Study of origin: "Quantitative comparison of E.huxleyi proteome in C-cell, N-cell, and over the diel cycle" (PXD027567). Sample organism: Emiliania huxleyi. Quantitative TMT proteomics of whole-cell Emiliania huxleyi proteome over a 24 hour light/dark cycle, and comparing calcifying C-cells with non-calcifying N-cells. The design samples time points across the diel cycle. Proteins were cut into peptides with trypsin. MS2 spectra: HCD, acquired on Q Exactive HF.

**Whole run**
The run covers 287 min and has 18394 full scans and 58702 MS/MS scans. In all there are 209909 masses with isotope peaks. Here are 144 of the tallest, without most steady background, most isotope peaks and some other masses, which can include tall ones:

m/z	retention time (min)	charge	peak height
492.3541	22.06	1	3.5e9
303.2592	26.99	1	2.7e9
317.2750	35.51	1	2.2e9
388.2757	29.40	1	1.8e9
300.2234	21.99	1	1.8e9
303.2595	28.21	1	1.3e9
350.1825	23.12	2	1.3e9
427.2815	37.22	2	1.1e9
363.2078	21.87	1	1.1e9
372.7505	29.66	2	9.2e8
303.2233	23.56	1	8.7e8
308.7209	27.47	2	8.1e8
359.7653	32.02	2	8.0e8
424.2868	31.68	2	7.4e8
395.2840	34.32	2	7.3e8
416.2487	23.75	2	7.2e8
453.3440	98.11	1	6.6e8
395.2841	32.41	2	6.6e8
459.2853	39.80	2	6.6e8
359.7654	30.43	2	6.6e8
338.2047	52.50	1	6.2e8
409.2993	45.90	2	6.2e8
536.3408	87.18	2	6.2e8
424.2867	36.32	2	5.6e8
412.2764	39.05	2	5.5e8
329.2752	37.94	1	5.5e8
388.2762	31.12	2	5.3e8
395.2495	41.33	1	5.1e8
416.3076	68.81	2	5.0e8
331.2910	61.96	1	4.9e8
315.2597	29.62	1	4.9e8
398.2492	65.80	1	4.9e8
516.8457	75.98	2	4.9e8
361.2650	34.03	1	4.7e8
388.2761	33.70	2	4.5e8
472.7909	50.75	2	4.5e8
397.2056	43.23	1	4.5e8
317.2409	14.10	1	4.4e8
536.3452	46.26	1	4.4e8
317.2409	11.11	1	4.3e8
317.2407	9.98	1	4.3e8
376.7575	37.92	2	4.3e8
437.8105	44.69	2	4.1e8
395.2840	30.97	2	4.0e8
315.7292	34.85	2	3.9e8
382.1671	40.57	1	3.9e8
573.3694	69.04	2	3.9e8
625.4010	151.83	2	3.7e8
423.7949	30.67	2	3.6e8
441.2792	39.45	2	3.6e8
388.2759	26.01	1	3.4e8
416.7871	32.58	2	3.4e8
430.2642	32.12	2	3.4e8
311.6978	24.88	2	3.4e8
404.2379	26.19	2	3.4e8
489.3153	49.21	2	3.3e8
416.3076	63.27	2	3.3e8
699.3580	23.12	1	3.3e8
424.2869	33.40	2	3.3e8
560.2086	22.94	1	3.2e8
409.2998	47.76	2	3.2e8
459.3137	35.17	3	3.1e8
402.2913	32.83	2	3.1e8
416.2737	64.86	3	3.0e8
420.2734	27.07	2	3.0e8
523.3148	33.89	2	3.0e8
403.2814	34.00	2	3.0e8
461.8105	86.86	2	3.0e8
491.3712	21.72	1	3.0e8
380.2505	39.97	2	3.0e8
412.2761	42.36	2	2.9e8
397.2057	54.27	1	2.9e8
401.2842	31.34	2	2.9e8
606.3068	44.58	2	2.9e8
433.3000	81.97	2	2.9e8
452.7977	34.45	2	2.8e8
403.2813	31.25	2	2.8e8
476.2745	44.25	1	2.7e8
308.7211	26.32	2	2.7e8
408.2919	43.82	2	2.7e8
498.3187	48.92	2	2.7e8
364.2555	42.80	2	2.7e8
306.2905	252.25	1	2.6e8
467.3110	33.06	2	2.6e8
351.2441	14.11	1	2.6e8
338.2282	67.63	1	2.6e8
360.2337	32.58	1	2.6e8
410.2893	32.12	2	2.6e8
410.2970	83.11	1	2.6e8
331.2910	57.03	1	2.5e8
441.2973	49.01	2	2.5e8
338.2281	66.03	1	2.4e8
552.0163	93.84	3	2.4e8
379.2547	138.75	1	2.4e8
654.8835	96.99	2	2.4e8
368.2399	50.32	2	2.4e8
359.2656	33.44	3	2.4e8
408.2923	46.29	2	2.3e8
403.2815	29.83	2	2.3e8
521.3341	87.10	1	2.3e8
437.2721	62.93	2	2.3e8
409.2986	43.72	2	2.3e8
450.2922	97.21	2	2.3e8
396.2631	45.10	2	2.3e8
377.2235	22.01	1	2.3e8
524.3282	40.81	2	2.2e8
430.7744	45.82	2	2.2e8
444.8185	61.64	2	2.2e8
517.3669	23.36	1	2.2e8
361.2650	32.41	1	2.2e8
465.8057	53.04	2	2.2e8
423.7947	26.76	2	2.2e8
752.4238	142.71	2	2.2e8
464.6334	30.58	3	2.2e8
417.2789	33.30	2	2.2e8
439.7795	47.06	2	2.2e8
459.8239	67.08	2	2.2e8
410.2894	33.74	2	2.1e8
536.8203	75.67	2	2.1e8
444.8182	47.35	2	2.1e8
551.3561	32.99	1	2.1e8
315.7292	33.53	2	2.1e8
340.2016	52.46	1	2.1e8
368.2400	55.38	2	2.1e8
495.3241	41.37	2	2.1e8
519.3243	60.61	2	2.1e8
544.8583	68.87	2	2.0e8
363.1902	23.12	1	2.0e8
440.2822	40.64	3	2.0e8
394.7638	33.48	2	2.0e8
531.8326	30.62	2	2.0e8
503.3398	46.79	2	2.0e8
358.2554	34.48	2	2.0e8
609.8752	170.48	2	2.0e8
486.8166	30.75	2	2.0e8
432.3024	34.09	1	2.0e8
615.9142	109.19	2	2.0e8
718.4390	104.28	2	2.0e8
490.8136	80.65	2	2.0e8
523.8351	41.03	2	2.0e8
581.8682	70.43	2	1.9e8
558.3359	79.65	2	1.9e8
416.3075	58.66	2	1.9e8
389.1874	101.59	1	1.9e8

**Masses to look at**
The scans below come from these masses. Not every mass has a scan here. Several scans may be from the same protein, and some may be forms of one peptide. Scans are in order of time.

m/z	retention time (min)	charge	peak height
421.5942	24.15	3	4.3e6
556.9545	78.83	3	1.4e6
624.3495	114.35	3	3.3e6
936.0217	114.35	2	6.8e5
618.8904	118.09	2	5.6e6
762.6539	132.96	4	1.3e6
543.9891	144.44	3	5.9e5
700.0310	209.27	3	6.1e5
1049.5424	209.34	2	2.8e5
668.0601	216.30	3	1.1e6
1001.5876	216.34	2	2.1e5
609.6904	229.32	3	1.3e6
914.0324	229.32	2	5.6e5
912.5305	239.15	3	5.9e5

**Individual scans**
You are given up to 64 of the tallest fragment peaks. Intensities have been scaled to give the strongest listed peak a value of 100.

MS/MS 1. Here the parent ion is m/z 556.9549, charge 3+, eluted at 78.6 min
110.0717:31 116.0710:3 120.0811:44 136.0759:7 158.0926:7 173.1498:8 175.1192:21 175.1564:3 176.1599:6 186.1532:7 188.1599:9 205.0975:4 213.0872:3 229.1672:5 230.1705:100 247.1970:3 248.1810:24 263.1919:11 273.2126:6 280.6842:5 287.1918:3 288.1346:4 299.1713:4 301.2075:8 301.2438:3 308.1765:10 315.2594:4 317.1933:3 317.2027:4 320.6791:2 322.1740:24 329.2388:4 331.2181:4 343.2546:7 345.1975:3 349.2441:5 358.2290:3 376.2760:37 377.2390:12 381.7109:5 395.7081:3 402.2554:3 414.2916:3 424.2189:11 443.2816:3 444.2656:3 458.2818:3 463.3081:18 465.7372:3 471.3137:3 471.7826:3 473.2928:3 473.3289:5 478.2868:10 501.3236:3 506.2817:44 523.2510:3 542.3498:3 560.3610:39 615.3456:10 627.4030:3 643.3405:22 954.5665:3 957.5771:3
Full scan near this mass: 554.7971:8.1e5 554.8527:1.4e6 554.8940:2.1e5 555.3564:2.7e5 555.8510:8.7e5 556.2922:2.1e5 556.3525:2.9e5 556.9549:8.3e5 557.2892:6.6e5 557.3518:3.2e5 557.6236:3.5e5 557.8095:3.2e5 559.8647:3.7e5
Candidates: {"[TMT6plex]-FEHFGM[Oxidation]DPSK[TMT6plex]": "99%"}
Protein: Cell division cycle protein 48 (EMIHUDRAFT_421356, R1F027)
Fragment assignments: 230.1705 intact tag; 120.0811 immonium F; 506.2817 b2; 560.3610 y3; 376.2760 y1; 110.0717 immonium H; 322.1740 b3 2+; 643.3405 b3; 463.3081 y2; 377.2390 b1; 424.2189 b5 2+; 478.2868 a2; 615.3456 a3; 349.2441 a1; 280.6842 y3 2+; 205.0975 FG internal; 395.7081 b4 2+; 213.0872 DP internal; 542.3498 y3-H2O

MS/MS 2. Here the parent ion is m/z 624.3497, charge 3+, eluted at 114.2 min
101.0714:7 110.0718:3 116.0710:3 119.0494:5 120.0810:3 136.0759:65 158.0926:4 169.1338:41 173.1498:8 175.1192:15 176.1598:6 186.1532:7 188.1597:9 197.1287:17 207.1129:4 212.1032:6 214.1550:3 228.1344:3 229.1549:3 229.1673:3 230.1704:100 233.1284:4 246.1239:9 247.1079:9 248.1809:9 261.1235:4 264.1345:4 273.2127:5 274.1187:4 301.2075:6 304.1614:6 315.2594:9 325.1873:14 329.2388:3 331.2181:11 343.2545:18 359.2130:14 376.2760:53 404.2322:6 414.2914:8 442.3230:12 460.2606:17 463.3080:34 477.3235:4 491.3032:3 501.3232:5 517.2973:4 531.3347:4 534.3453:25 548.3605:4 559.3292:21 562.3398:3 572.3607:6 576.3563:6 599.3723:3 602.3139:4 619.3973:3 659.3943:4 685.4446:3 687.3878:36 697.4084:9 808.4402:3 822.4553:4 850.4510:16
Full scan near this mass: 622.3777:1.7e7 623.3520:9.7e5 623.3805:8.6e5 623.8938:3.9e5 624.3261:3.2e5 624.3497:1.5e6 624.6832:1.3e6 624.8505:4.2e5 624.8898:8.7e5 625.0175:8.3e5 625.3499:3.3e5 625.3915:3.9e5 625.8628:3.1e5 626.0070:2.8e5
Candidates: {"[TMT6plex]-ETVQYPVQYASK[TMT6plex]": "99%"}
Protein: Cell division cycle protein 48 (EMIHUDRAFT_421356, R1F027)
Fragment assignments: 230.1704 intact tag; 136.0759 immonium Y; 376.2760 y1; 169.1338 PV-CO internal; 687.3878 b4; 463.3080 y2; 534.3453 y3; 559.3292 b3; 197.1287 PV internal; 460.2606 b2; 850.4510 b5; 325.1873 PVQ internal; 359.2130 b1; 331.2181 a1; 697.4084 y4; 101.0714 immonium Q; 404.2322 y5-H2O 2+; 659.3943 a4; 531.3347 a3; 233.1284 YP-CO internal; 822.4553 a5; 261.1235 YP internal; 808.4402 y5-NH3; 228.1344 VQ internal

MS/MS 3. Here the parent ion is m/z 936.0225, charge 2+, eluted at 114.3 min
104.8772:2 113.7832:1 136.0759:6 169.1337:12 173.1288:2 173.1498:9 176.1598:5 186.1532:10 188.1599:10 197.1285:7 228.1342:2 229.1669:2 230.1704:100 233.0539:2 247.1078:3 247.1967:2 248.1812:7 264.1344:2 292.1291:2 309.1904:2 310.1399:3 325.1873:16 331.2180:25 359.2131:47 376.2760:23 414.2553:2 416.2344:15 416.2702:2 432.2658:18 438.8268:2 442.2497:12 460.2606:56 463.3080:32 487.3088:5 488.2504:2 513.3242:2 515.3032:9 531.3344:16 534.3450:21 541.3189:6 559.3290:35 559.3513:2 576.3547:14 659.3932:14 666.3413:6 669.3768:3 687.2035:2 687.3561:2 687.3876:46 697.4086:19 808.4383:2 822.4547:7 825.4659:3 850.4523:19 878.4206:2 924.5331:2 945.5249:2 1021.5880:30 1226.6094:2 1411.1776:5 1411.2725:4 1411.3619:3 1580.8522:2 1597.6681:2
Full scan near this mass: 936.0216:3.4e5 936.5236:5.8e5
The same neutral mass as scan 2, in a different charge state and at about the same time. Shared peaks include scan 2's b2, b3, b4, b5, y1, y2, y3 and y4.
Candidates: {"[TMT6plex]-ETVQYPVQYASK[TMT6plex]": "99%"}
Protein: Cell division cycle protein 48 (EMIHUDRAFT_421356, R1F027)
Fragment assignments: 230.1704 intact tag; 460.2606 b2; 359.2131 b1; 687.3876 b4; 559.3290 b3; 463.3080 y2; 1021.5880 y7; 331.2180 a1; 376.2760 y1; 534.3450 y3; 697.4086 y4; 850.4523 b5; 432.2658 a2; 325.1873 PVQ internal; 531.3344 a3; 659.3932 a4; 442.2497 b2-H2O; 169.1337 PV-CO internal; 822.4547 a5; 197.1285 PV internal; 541.3189 b3-H2O; 136.0759 immonium Y; 825.4659 y5; 669.3768 b4-H2O; 924.5331 y6; 228.1342 VQ internal; 488.2504 VQYP internal; 292.1291 QY internal; 264.1344 QY-CO internal; 808.4383 y5-NH3

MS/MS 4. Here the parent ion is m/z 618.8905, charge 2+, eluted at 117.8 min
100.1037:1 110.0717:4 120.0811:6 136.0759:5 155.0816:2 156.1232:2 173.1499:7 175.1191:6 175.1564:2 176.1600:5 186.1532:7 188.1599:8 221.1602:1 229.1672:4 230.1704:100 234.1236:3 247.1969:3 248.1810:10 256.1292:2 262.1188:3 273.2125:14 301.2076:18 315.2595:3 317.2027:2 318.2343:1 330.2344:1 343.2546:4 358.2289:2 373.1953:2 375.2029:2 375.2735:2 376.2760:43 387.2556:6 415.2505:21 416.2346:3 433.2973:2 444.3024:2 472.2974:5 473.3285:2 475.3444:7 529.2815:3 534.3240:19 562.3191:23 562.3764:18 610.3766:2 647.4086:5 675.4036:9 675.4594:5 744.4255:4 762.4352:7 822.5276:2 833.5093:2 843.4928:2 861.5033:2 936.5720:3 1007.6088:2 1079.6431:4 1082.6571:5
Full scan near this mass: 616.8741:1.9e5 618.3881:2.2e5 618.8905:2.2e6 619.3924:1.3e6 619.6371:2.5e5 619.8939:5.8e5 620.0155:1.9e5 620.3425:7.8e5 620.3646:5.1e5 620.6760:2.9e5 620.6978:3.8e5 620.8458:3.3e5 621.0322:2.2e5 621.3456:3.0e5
Candidates: {"[TMT6plex]-ANFISVK[TMT6plex]": "99%"}
Protein: Cell division cycle protein 48 (EMIHUDRAFT_421356, R1F027)
Fragment assignments: 230.1704 intact tag; 376.2760 y1; 562.3191 b3; 415.2505 b2; 534.3240 a3; 562.3764 y3; 301.2076 b1; 273.2125 a1; 675.4036 b4; 762.4352 b5; 475.3444 y2; 387.2556 a2; 120.0811 immonium F; 675.4594 y4; 647.4086 a4; 744.4255 b5-H2O; 936.5720 y6; 234.1236 NF-CO internal; 262.1188 NF internal; 861.5033 b6; 843.4928 b6-H2O; 610.3766 precursor-NH3 2+; 822.5276 y5; 833.5093 a6; 375.2029 NFI internal

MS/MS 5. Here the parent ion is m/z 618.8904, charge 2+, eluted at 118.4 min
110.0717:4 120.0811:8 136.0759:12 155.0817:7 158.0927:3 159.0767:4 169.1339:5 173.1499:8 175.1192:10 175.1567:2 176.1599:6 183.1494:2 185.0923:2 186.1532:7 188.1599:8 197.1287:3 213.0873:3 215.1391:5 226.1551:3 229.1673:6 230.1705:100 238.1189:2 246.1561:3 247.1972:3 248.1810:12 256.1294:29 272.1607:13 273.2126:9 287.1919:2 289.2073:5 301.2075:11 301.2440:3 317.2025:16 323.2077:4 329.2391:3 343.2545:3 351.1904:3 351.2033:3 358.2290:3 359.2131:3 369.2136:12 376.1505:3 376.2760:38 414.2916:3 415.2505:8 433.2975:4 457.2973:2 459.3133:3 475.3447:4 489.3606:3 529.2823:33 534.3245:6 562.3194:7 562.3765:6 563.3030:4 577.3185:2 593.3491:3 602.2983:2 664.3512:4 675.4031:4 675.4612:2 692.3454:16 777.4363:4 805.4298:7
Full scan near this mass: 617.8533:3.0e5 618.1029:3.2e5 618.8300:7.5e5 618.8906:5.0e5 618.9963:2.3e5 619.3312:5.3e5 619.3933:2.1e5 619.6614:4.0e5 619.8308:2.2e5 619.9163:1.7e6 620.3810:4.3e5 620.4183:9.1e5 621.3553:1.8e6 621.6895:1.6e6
The same precursor as scan 4. Recurring here: scan 4's b1, b2, b3, b4, y1, y2, y3 and y4.
Candidates: {"[TMT6plex]-ANFISVK[TMT6plex]": "98%"}
Protein: Cell division cycle protein 48 (EMIHUDRAFT_421356, R1F027)
Fragment assignments: 230.1705 intact tag; 376.2760 y1; 301.2075 b1; 273.2126 a1; 415.2505 b2; 120.0811 immonium F; 562.3194 b3; 562.3765 y3; 534.3245 a3; 675.4031 b4; 475.3447 y2; 675.4612 y4

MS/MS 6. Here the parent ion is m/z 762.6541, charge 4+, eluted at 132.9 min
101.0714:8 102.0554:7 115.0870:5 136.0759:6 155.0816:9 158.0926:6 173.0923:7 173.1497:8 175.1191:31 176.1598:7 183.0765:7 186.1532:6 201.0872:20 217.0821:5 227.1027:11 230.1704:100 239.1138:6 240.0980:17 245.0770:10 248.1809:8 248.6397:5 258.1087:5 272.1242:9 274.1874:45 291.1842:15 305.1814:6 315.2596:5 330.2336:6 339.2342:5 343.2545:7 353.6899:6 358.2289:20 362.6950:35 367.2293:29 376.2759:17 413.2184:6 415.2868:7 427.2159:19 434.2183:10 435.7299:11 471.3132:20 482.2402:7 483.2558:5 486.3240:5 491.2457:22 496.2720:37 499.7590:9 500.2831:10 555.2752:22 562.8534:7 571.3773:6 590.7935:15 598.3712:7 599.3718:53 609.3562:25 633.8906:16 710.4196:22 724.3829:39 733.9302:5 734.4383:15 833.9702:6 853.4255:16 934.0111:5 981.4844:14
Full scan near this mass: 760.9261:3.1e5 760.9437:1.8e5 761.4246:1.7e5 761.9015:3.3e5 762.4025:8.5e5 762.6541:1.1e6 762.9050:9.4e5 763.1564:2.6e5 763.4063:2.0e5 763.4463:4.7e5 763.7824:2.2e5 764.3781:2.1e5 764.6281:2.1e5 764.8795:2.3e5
Candidates: {"[TMT6plex]-HEIDEQQAAEAEAEAAGK[TMT6plex]PLPEVR with an M+1 precursor": "99%"}
Protein: Cell division cycle protein 48 (EMIHUDRAFT_421356, R1F027)
Fragment assignments: 230.1704 intact tag; 274.1874 y2; 724.3829 b4; 496.2720 b2; 362.6950 b4 2+; 175.1191 y1; 367.2293 b1; 609.3562 b3; 491.2457 b6 2+; 555.2752 b7 2+; 710.4196 y6; 201.0872 AE internal; 427.2159 b5 2+; 240.0980 EQ-H2O internal; 633.8906 y10 2+; 853.4255 b5; 734.4383 y12 2+ M+1; 590.7935 b8 2+; 981.4844 b6; 227.1027 PE internal; 245.0770 DE internal; 500.2831 y4; 272.1242 AAE internal; 101.0714 immonium Q; 102.0554 immonium E; 173.0923 AE-CO internal; 598.3712 y9 2+; 482.2402 b6-H2O 2+; 562.8534 y8 2+; 415.2868 GK[TMT6plex] internal; 183.0765 AE-H2O internal; 353.6899 b4-H2O 2+; 305.1814 b3 2+; 158.0926 y1-NH3; 833.9702 y14 2+; 934.0111 y16 2+; 339.2342 a1; 258.1087 EQ internal; 733.9302 y12 2+; 217.0821 DE-CO internal; 486.3240 AGK[TMT6plex] internal; 483.2558 y4-NH3; 248.6397 b2 2+

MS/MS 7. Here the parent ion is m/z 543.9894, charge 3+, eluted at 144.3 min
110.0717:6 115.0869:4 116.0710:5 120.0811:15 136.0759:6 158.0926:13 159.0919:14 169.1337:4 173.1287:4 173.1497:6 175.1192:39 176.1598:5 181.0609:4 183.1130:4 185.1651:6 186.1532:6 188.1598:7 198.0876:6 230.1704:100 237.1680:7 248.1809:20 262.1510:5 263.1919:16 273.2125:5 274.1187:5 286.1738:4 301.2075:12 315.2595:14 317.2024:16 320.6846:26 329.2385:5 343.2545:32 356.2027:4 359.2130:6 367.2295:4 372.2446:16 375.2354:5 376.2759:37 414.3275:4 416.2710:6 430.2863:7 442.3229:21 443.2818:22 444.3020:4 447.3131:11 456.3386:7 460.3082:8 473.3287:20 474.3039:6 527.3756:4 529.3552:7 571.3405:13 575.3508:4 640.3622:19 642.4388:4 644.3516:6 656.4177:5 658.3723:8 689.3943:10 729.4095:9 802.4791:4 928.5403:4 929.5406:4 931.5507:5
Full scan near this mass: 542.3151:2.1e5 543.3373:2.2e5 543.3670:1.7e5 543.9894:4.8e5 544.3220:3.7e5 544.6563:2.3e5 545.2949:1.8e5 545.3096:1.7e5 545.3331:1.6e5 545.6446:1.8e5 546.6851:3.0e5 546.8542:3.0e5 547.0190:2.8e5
Candidates: {"[TMT6plex]-AAAQSAVINTVLSR": "99%"}
Protein: Sideroflexin (EMIHUDRAFT_313221, R1FQC4)
Fragment assignments: 230.1704 intact tag; 175.1192 y1; 443.2818 b3; 640.3622 b5-H2O; 372.2446 b2; 158.0926 y1-NH3; 571.3405 b4; 301.2075 b1; 689.3943 y6; 729.4095 b6; 658.3723 b5; 474.3039 y4; 273.2125 a1; 375.2354 y3; 262.1510 y2; 575.3508 y5; 802.4791 y7

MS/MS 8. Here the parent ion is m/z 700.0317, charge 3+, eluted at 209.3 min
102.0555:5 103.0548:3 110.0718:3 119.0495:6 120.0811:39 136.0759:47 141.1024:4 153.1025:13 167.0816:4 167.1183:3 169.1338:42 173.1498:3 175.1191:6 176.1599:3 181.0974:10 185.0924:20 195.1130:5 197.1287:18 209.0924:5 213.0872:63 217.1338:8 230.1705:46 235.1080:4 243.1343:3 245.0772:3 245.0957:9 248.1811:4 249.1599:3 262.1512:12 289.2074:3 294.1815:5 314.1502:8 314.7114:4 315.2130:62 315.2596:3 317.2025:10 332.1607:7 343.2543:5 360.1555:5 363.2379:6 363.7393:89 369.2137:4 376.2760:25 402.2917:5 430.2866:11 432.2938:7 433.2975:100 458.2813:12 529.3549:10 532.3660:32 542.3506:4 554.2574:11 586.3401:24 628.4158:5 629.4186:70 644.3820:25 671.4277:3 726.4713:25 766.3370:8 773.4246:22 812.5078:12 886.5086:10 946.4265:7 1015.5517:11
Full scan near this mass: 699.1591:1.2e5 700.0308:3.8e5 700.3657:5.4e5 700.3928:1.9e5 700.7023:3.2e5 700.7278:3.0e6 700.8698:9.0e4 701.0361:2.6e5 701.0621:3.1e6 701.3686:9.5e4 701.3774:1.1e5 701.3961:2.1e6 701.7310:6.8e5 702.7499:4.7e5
Candidates: {"[TMT6plex]-LDQLIYIPM[Oxidation]PDYESR": "90%"}
Protein: Cell division cycle protein 48 (EMIHUDRAFT_421356, R1F027)
Fragment assignments: 136.0759 immonium Y; 230.1705 intact tag; 586.3401 b3; 812.5078 b5; 262.1512 y2; 458.2813 b2; 430.2866 a2; 554.2574 y4; 766.3370 y6; 946.4265 y8-CH4SO; 175.1191 y1; 343.2543 b1; 102.0555 immonium E; 315.2596 a1
Probable co-eluting peptide: [TMT6plex]-SIVDELEPDFPPVGK[TMT6plex]/3 at m/z 700.73, with 376.2760 y1; 433.2975 y2; 529.3549 b3; 532.3660 y3; 629.4186 y4; 644.3820 b4; 726.4713 y5; 773.4246 b5; 886.5086 b6; 1015.5517 b7

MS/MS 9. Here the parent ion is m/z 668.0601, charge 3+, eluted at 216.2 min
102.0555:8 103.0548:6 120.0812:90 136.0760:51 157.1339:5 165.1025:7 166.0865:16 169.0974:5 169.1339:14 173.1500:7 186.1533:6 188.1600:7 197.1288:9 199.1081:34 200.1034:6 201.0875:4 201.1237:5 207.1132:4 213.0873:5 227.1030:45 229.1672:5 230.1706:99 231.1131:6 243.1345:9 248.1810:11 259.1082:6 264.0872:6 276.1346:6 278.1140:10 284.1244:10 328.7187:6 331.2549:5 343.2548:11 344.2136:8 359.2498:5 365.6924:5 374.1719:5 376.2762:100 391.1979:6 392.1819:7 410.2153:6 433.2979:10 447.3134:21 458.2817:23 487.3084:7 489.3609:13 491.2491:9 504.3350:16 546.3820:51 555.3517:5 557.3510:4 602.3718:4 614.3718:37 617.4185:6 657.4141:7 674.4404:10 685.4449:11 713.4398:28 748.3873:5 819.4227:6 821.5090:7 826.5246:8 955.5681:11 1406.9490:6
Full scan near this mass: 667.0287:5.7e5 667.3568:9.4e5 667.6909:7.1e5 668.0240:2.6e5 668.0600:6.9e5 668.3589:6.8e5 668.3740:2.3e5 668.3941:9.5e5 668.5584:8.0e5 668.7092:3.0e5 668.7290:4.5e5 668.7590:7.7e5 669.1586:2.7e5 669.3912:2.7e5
Candidates: {"[TMT6plex]-IDVGVLEPEFQGLK[TMT6plex]": "99%"}
Protein: Sideroflexin (EMIHUDRAFT_313221, R1FQC4)
Fragment assignments: 376.2762 y1; 230.1706 intact tag; 120.0812 immonium F; 546.3820 y3; 227.1030 EP internal; 614.3718 b4; 199.1081 EP-CO internal; 713.4398 b5; 458.2817 b2; 489.3609 y2; 343.2548 b1; 685.4449 a5; 955.5681 b7; 674.4404 y4; 243.1345 LE internal; 102.0555 immonium E; 826.5246 b6; 821.5090 y5; 657.4141 y4-NH3; 276.1346 FQ internal; 374.1719 PEF internal; 359.2498 y1-NH3; 557.3510 b3

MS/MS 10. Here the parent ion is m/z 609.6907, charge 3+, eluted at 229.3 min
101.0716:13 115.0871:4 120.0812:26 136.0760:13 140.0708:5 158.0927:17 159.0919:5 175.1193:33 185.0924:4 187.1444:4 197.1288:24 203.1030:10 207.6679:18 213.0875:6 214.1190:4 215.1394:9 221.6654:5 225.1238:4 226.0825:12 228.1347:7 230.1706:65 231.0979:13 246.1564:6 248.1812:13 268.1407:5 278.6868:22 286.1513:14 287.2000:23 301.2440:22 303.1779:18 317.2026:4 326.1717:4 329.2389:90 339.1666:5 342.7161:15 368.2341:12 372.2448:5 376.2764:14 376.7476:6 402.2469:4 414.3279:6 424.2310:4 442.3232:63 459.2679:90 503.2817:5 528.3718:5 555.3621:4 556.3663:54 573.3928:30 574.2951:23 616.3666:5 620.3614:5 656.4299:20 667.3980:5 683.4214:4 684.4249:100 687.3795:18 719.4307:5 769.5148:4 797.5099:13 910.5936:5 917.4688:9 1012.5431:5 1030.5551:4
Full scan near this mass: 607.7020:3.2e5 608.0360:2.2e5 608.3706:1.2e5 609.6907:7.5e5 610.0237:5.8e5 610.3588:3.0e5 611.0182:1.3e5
Candidates: {"[TMT6plex]-VINQILTEIDGVGAR": "99%"}
Protein: Cell division cycle protein 48 (EMIHUDRAFT_421356, R1F027)
Fragment assignments: 684.4249 b4; 459.2679 y5; 329.2389 b1; 230.1706 intact tag; 442.3232 b2; 556.3663 b3; 175.1193 y1; 197.1288 LT-H2O internal; 574.2951 y6; 301.2440 a1; 656.4299 a4; 303.1779 y3; 687.3795 y7; 158.0927 y1-NH3; 286.1513 y3-NH3; 797.5099 b5; 231.0979 TE internal; 101.0716 immonium Q; 203.1030 TE-CO internal; 917.4688 y9; 215.1394 LT internal; 228.1347 IN internal; 246.1564 y2; 414.3279 a2; 213.0875 TE-H2O internal; 528.3718 a3; 667.3980 b4-NH3; 910.5936 b6; 1012.5431 y10-H2O; 402.2469 y4; 1030.5551 y10; 187.1444 LT-CO internal; 769.5148 a5; 214.1190 GVG internal

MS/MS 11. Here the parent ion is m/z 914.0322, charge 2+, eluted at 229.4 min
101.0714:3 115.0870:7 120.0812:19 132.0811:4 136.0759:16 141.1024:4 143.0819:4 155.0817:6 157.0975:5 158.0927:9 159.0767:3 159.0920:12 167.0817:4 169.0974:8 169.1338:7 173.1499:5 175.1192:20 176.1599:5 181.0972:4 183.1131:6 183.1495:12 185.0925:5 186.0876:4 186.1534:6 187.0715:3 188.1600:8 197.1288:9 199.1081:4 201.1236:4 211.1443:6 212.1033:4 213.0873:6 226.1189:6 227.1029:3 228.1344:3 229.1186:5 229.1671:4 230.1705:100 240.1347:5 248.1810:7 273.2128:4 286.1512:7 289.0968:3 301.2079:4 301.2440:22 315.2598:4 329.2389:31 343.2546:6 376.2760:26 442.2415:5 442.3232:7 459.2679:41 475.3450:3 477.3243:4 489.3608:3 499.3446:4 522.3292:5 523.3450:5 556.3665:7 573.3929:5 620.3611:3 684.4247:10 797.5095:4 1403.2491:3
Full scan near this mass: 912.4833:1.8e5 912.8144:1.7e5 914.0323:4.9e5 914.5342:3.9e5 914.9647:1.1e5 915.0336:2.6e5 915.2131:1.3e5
The same neutral mass as scan 10, in a different charge state and at about the same time. The peaks in common include that scan's b1, b2, b3, b4, b5, y1 and y5.
Candidates: {"[TMT6plex]-VINQILTEIDGVGAR": "99%"}
Protein: Cell division cycle protein 48 (EMIHUDRAFT_421356, R1F027)
Fragment assignments: 230.1705 intact tag; 459.2679 y5; 329.2389 b1; 301.2440 a1; 175.1192 y1; 684.4247 b4; 158.0927 y1-NH3; 442.3232 b2; 556.3665 b3; 286.1512 y3-NH3; 442.2415 y5-NH3; 797.5095 b5; 101.0714 immonium Q; 228.1344 VGA internal

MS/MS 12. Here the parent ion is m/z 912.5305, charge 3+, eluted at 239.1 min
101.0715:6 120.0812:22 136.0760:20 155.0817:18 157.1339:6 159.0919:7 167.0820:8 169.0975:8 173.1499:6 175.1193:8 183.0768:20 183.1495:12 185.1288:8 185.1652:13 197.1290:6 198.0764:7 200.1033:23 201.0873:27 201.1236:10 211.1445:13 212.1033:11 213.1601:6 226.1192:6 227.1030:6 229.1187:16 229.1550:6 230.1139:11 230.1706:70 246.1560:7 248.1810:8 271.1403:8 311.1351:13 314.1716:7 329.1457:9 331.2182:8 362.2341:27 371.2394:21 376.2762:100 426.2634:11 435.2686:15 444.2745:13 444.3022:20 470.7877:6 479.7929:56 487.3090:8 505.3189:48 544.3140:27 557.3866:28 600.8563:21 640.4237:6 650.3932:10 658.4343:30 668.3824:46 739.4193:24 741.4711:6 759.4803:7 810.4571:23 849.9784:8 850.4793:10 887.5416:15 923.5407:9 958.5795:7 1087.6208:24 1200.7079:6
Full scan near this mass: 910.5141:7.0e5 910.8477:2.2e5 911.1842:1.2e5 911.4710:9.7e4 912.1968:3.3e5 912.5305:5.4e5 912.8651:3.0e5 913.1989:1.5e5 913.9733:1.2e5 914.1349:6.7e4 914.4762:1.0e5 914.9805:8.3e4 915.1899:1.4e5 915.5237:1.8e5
Candidates: {"[TMT6plex]-TLLTTQAELVEAQALLAAYEK[TMT6plex] with an M+1 precursor": "99%"}
Protein: Sideroflexin (EMIHUDRAFT_313221, R1FQC4)
Fragment assignments: 376.2762 y1; 230.1706 intact tag; 505.3189 y2; 668.3824 y3; 658.4343 b4; 557.3866 b3; 201.0873 AE internal; 739.4193 y4; 1087.6208 b8; 200.1033 QA internal; 810.4571 y5; 444.3022 b2; 136.0760 immonium Y; 183.0768 AE-H2O internal; 229.1187 VE internal; 887.5416 b6; 311.1351 QAE-H2O internal; 185.1652 LV-CO internal; 230.1139 TQ internal; 212.1033 TQ-H2O internal; 201.1236 VE-CO internal; 923.5407 y6; 329.1457 QAE internal; 185.1288 AL internal; 487.3090 y2-H2O; 271.1403 AQA internal; 331.2182 b1; 314.1716 AEL internal; 958.5795 b7; 759.4803 b5; 1200.7079 b9; 157.1339 AL-CO internal; 640.4237 b4-H2O; 741.4711 b5-H2O; 213.1601 LV internal; 101.0715 immonium Q

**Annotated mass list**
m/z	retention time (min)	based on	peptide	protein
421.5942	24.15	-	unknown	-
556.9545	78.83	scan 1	[TMT6plex]-FEHFGM[Oxidation]DPSK[TMT6plex]	Cell division cycle protein 48 (R1F027)
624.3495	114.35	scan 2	[TMT6plex]-ETVQYPVQYASK[TMT6plex]	Cell division cycle protein 48 (R1F027)
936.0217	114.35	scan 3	[TMT6plex]-ETVQYPVQYASK[TMT6plex]	Cell division cycle protein 48 (R1F027)
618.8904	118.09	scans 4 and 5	[TMT6plex]-ANFISVK[TMT6plex]	Cell division cycle protein 48 (R1F027)
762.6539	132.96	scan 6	[TMT6plex]-HEIDEQQAAEAEAEAAGK[TMT6plex]PLPEVR with an M+1 precursor	Cell division cycle protein 48 (R1F027)
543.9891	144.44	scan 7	[TMT6plex]-AAAQSAVINTVLSR	Sideroflexin (R1FQC4)
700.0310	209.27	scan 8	[TMT6plex]-LDQLIYIPM[Oxidation]PDYESR	Cell division cycle protein 48 (R1F027)
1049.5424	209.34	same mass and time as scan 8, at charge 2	[TMT6plex]-LDQLIYIPM[Oxidation]PDYESR	Cell division cycle protein 48 (R1F027)
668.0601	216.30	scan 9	[TMT6plex]-IDVGVLEPEFQGLK[TMT6plex]	Sideroflexin (R1FQC4)
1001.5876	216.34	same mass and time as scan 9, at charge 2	[TMT6plex]-IDVGVLEPEFQGLK[TMT6plex]	Sideroflexin (R1FQC4)
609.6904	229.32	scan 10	[TMT6plex]-VINQILTEIDGVGAR	Cell division cycle protein 48 (R1F027)
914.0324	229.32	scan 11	[TMT6plex]-VINQILTEIDGVGAR	Cell division cycle protein 48 (R1F027)
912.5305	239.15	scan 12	[TMT6plex]-TLLTTQAELVEAQALLAAYEK[TMT6plex] with an M+1 precursor	Sideroflexin (R1FQC4)

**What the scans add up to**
- Scans 1, 2, 3, 4, 5, 6, 8, 10 and 11: 6 peptides of Cell division cycle protein 48 (EMIHUDRAFT_421356, R1F027). These scans cover residues 575-596, 621-627, 684-698, 723-737 and 790-813 of its 885 residues.
- Scans 7, 9 and 12: 3 peptides of Sideroflexin (EMIHUDRAFT_313221, R1FQC4). These scans cover residues 6-26, 190-203 and 262-275 of its 291 residues.